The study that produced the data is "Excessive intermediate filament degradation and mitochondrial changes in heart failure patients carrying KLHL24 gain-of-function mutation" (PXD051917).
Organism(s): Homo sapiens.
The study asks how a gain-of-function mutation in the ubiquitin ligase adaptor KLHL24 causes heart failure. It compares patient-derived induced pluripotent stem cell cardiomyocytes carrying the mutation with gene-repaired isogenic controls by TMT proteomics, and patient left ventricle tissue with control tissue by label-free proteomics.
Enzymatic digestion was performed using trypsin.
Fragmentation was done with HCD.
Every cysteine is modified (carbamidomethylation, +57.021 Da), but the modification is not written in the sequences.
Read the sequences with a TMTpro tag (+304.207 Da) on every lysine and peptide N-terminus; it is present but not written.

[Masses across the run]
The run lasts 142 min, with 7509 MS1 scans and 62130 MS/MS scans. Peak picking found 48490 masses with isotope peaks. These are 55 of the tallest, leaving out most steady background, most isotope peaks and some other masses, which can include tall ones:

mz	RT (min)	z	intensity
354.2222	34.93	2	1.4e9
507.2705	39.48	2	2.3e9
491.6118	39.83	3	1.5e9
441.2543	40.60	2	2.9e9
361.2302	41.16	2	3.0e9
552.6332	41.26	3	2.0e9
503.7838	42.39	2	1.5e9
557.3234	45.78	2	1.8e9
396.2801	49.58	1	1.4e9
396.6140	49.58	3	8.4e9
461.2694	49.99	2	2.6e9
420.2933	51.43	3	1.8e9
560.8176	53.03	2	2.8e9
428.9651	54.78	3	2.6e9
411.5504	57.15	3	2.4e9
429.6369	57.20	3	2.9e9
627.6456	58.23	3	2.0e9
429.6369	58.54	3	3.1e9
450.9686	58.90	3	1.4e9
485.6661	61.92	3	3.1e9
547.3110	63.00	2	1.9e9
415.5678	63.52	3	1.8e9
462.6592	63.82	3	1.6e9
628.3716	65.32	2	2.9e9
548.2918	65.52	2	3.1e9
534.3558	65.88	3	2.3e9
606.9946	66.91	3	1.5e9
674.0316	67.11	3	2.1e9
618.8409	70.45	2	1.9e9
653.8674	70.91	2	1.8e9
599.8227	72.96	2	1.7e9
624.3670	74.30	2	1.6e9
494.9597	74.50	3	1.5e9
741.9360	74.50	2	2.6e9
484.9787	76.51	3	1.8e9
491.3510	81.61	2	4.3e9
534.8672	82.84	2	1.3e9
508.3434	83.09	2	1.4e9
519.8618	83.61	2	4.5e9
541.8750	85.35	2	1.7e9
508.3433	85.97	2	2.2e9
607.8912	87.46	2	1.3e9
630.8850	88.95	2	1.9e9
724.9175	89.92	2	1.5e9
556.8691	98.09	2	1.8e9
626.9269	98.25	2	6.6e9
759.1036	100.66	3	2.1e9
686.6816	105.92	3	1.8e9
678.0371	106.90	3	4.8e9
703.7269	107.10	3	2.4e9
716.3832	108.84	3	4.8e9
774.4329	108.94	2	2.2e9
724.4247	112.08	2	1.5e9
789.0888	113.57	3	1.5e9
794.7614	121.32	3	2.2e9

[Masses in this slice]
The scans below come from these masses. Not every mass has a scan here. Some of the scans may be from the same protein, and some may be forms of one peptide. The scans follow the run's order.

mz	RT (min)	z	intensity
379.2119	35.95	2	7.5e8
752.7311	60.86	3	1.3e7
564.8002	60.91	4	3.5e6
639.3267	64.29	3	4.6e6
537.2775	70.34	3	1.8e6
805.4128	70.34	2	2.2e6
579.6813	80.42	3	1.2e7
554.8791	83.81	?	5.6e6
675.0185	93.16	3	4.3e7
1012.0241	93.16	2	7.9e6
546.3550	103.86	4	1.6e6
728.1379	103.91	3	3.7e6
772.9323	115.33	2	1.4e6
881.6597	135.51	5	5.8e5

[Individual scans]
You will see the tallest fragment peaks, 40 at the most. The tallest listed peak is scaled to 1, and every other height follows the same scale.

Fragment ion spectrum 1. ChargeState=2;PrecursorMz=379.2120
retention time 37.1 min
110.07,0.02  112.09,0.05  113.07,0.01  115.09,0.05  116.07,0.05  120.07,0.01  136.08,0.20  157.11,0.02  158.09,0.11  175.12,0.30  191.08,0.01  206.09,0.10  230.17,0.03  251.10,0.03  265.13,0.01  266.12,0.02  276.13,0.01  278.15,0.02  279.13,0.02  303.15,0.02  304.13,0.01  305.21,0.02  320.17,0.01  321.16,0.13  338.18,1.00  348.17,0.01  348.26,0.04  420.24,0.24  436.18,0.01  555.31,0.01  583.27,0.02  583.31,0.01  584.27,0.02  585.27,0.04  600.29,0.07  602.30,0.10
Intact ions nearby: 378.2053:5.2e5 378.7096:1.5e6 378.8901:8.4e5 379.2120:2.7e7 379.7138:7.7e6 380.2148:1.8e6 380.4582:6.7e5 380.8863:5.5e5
Leading candidate: none found

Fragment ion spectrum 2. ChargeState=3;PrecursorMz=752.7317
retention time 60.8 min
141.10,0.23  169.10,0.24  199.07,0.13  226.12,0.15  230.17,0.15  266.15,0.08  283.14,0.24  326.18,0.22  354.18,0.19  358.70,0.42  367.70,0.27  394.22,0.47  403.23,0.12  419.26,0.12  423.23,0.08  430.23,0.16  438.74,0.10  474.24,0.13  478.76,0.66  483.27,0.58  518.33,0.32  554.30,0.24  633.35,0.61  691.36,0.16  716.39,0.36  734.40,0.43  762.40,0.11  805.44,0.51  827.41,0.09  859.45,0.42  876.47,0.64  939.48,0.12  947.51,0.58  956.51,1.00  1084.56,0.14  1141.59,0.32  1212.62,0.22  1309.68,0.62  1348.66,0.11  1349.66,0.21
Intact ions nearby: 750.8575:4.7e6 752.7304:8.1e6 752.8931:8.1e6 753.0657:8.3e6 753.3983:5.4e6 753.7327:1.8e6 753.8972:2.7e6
Leading candidate: GGVDTAAAPAGGAPPAHAPGPGR
Probability: 99%
Protein: EKC/KEOPS complex subunit LAGE3 (LAGE3, Q14657)
Fragment assignments:
ion	m/z
internal AP-CO	141.10
internal AP	169.10
internal PAG	226.12
internal APP	266.15
internal PAGG	283.14
internal PAGGA	354.18
b2	419.26
y9^2	430.23
internal PPAHA	474.24
y10^2	478.76
y5	483.27
b3	518.33
y6	554.30
b4	633.35
y7	691.36
b5-H2O	716.39
b5	734.40
y8	762.40
b6	805.44
y9	859.45
b7	876.47
y10-NH3	939.48
b8	947.51
y10	956.51
y12	1084.56
y13	1141.59
y14	1212.62
y15	1309.68

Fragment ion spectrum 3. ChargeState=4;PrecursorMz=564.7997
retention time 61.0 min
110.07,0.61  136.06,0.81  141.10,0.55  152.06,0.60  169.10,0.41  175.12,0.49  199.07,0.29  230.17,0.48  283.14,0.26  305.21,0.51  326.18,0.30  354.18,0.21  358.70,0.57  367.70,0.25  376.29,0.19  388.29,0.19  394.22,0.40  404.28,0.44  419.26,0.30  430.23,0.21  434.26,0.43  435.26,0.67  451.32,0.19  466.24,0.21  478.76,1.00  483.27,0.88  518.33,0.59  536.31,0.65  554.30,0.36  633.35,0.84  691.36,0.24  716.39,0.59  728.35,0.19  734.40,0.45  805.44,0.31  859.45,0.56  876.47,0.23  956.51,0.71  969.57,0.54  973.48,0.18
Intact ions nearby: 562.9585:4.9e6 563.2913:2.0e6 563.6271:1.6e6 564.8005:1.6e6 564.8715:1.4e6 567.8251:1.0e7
Same neutral mass as scan 2, in a different charge state and at about the same time. Recurring here: scan 2's b7, y5, y6, y7, y9, y9^2, y10 and y10^2.
Leading candidate: GGVDTAAAPAGGAPPAHAPGPGR
Probability: 99%
Protein: EKC/KEOPS complex subunit LAGE3 (LAGE3, Q14657)
Fragment assignments:
ion	m/z
H immonium	110.07
internal AP-CO	141.10
internal AP	169.10
y1	175.12
internal PAGG	283.14
tag ion	305.21
internal PAGGA	354.18
b2	419.26
y9^2	430.23
y5-NH3	466.24
y10^2	478.76
y5	483.27
b3	518.33
y6	554.30
b4	633.35
y7	691.36
b5-H2O	716.39
b5	734.40
b6	805.44
y9	859.45
b7	876.47
y10	956.51

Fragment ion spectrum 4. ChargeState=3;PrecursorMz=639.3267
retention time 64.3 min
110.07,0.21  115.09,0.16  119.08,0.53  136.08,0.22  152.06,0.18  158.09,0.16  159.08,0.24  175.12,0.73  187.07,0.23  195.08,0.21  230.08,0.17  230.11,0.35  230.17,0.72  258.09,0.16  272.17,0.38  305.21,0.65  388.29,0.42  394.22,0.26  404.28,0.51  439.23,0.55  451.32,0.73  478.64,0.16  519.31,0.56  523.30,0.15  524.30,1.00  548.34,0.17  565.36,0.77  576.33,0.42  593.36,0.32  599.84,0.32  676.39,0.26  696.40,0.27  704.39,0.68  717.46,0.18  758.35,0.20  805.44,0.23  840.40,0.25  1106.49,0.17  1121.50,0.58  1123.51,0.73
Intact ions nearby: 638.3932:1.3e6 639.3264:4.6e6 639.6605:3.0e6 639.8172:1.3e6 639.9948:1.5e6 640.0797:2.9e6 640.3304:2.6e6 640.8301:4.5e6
Leading candidate: VDGQTGENDMNK
Probability: 99%
Protein: [F-actin]-monooxygenase MICAL2 (MICAL2, O94851)
Fragment assignments:
ion	m/z
tag ion	305.21
b1	404.28
y1	451.32
b2	519.31
a3	548.34
y2	565.36
b3	576.33
a4	676.39
y3	696.40
b4	704.39
b5	805.44

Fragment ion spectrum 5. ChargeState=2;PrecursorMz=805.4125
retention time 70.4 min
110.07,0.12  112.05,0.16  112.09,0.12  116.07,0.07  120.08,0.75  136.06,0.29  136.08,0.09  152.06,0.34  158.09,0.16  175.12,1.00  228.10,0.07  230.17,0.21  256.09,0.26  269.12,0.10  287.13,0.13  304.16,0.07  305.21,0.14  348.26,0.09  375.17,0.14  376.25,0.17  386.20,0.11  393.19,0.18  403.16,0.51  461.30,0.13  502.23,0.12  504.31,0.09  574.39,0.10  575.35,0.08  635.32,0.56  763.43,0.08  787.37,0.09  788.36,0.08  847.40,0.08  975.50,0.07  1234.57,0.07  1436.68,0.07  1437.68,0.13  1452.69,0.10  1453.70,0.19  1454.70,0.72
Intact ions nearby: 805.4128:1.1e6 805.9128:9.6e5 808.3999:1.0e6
Leading candidate: AQATSPDLESMR
Probability: 99%
Protein: [F-actin]-monooxygenase MICAL2 (MICAL2, O94851)
Fragment assignments:
ion	m/z
R-NH3 immonium	112.09
y1-NH3	158.09
y1	175.12
tag ion	305.21
a1	348.26
b1	376.25
y3	393.19
b2	504.31
b3	575.35
y5	635.32
b5	763.43
y7	847.40
b7	975.50
y11	1234.57

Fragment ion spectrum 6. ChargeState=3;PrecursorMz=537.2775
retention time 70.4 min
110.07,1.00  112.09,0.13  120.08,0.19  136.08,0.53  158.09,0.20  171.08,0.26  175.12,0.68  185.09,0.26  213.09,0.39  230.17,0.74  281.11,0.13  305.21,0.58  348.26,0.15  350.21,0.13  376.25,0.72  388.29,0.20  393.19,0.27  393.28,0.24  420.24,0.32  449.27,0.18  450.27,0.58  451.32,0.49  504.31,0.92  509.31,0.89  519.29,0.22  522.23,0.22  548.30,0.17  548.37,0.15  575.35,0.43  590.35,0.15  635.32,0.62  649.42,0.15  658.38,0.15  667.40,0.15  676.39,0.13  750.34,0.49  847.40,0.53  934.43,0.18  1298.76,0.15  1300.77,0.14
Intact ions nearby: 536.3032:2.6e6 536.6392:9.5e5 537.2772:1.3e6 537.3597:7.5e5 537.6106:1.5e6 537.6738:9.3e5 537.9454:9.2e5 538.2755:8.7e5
The same neutral mass as scan 5, in a different charge state and at about the same time. Recurring here: that scan's b1, b2, b3, y1, y3, y5 and y7.
Leading candidate: AQATSPDLESMR
Probability: 99%
Protein: [F-actin]-monooxygenase MICAL2 (MICAL2, O94851)
Fragment assignments:
ion	m/z
R-NH3 immonium	112.09
y1-NH3	158.09
y1	175.12
internal SP	185.09
internal PD	213.09
tag ion	305.21
a1	348.26
b1	376.25
y3	393.19
b2	504.31
y4	522.23
b3	575.35
y5	635.32
b4-H2O	658.38
b4	676.39
y6	750.34
y7	847.40
y8	934.43

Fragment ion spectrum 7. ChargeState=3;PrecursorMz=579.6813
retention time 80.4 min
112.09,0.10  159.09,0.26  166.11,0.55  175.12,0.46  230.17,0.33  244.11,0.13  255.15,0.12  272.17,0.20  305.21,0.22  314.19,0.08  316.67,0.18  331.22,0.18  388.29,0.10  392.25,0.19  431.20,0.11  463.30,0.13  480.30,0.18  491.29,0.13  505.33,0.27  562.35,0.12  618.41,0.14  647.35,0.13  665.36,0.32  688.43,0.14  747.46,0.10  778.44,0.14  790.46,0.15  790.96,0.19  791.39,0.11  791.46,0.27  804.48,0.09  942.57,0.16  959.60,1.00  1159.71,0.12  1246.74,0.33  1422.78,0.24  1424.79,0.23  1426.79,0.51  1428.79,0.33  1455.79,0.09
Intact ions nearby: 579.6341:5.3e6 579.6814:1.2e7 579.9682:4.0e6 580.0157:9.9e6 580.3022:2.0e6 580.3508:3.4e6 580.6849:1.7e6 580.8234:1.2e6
Leading candidate: WSSIPASKPR
Probability: 99%
Protein: Rab-like protein 6 (RABL6, Q3YEC7)
Fragment assignments:
ion	m/z
R-NH3 immonium	112.09
W immonium	159.09
y1	175.12
y2-NH3	255.15
y2	272.17
tag ion	305.21
a1	463.30
y6^2	480.30
b1	491.29
b3-H2O	647.35
b3	665.36
internal PASK	688.43
b4	778.44
y6-NH3	942.57
y6	959.60
y8	1159.71
y9	1246.74

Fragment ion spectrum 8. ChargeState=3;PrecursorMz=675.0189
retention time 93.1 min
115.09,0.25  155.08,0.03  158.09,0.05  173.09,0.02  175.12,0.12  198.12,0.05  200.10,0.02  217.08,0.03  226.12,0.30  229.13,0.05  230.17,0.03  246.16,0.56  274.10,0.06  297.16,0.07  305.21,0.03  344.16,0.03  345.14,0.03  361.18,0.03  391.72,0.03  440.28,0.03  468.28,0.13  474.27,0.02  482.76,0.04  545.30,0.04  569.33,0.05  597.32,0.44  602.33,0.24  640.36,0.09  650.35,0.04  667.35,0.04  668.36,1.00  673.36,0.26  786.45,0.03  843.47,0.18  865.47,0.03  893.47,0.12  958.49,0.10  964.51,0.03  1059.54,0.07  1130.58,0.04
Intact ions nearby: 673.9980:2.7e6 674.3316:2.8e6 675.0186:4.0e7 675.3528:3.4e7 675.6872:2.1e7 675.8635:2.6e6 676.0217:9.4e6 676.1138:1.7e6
Leading candidate: YEAPQATDGLAGALDAR
Probability: 99%
Protein: Target of Myb1 membrane trafficking protein (TOM1, O60784)
Fragment assignments:
ion	m/z
internal AT-H2O	155.08
y1-NH3	158.09
internal AT	173.09
y1	175.12
internal PQ-CO	198.12
internal QA	200.10
internal TD	217.08
internal PQ	226.12
y2-NH3	229.13
y2	246.16
internal TDG	274.10
internal APQ	297.16
tag ion	305.21
y3-NH3	344.16
internal ATDG	345.14
y3	361.18
a1	440.28
b1	468.28
y4	474.27
y5	545.30
a2	569.33
b2	597.32
y6	602.33
a3	640.36
b3-H2O	650.35
b3	668.36
y7	673.36
y8	786.45
y9	843.47
a5	865.47
b5	893.47
y10	958.49
b6	964.51
y11	1059.54
y12	1130.58

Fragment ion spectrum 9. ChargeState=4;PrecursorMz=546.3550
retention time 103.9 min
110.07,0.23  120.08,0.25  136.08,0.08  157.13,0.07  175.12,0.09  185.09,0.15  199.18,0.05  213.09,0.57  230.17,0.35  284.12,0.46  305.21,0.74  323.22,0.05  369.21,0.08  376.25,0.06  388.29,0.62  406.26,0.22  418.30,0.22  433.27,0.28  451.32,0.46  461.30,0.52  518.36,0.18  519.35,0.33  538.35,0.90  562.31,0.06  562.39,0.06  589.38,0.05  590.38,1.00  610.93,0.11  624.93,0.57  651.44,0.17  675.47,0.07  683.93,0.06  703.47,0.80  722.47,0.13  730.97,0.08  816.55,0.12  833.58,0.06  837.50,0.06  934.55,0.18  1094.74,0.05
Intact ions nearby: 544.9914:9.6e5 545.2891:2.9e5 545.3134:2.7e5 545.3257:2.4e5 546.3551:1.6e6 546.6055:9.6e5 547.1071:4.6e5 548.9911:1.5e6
Leading candidate: TLALIKPDAISK
Probability: 99%
Protein: Nucleoside diphosphate kinase homolog 7 (NME7, Q9Y5B8)
Fragment assignments:
ion	m/z
internal PD-CO	185.09
internal PD	213.09
internal PDA	284.12
tag ion	305.21
b1	406.26
y1	451.32
b2	519.35
y2	538.35
a3	562.39
b3	590.38
b6^2	624.93
y3	651.44
a4	675.47
y7^2	683.93
b4	703.47
y4	722.47
b8^2	730.97
b5	816.55
y5	837.50
y6	934.55

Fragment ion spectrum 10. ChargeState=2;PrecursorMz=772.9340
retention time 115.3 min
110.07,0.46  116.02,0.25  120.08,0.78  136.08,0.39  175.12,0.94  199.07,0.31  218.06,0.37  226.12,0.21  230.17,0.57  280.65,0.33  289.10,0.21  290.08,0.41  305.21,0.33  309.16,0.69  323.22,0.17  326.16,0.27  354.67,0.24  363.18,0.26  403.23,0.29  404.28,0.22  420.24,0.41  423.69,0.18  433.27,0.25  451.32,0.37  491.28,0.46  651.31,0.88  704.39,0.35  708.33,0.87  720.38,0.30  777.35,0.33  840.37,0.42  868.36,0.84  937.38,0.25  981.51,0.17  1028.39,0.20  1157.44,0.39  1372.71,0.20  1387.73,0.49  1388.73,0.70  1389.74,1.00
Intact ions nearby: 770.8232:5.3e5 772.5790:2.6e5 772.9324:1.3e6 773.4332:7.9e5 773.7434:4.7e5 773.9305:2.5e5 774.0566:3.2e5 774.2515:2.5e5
Leading candidate: QWTFNYILR
Probability: 90%
Protein: Rab-like protein 6 (RABL6, Q3YEC7)
Fragment assignments:
ion	m/z
F immonium	120.08
Y immonium	136.08
y1	175.12
tag ion	305.21
b1	433.27
b5	981.51

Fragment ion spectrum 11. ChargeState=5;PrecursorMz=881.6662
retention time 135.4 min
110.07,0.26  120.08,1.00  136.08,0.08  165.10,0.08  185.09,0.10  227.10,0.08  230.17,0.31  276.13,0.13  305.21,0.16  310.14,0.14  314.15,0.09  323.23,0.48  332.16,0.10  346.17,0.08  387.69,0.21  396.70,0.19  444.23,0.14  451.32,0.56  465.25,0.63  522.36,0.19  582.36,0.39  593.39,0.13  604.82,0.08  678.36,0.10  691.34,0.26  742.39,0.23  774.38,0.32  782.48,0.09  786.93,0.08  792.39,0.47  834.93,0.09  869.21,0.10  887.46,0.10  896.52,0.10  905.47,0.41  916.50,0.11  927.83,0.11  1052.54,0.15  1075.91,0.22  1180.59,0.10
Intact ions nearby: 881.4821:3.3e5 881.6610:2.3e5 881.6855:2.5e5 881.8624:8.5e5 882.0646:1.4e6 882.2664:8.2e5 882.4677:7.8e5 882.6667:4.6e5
Leading candidate: no peptide assigned

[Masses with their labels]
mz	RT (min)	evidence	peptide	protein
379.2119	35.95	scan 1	unknown	-
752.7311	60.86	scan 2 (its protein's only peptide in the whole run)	GGVDTAAAPAGGAPPAHAPGPGR	LAGE3 (rests on one peptide)
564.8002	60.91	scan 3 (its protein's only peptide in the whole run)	GGVDTAAAPAGGAPPAHAPGPGR	LAGE3 (rests on one peptide)
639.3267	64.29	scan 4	VDGQTGENDMNK	MICAL2
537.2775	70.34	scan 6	AQATSPDLESMR	MICAL2
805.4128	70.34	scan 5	AQATSPDLESMR	MICAL2
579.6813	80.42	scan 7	WSSIPASKPR	RABL6
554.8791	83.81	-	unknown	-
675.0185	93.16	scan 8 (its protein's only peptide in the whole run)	YEAPQATDGLAGALDAR	TOM1 (rests on one peptide)
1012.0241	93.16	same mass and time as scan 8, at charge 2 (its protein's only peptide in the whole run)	YEAPQATDGLAGALDAR	TOM1 (rests on one peptide)
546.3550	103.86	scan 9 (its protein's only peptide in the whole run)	TLALIKPDAISK	NME7 (rests on one peptide)
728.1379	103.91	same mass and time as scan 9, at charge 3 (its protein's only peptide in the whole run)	TLALIKPDAISK	NME7 (rests on one peptide)
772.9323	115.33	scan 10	QWTFNYILR	RABL6
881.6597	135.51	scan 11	unknown	-

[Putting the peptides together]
- Scans 4, 5 and 6: 2 peptides of [F-actin]-monooxygenase MICAL2 (MICAL2, O94851). These scans cover residues 666-677 and 978-989 of its 1957 residues.
- Scans 7 and 10: 2 peptides of Rab-like protein 6 (RABL6, Q3YEC7). These scans cover residues 152-160 and 498-507 of its 729 residues.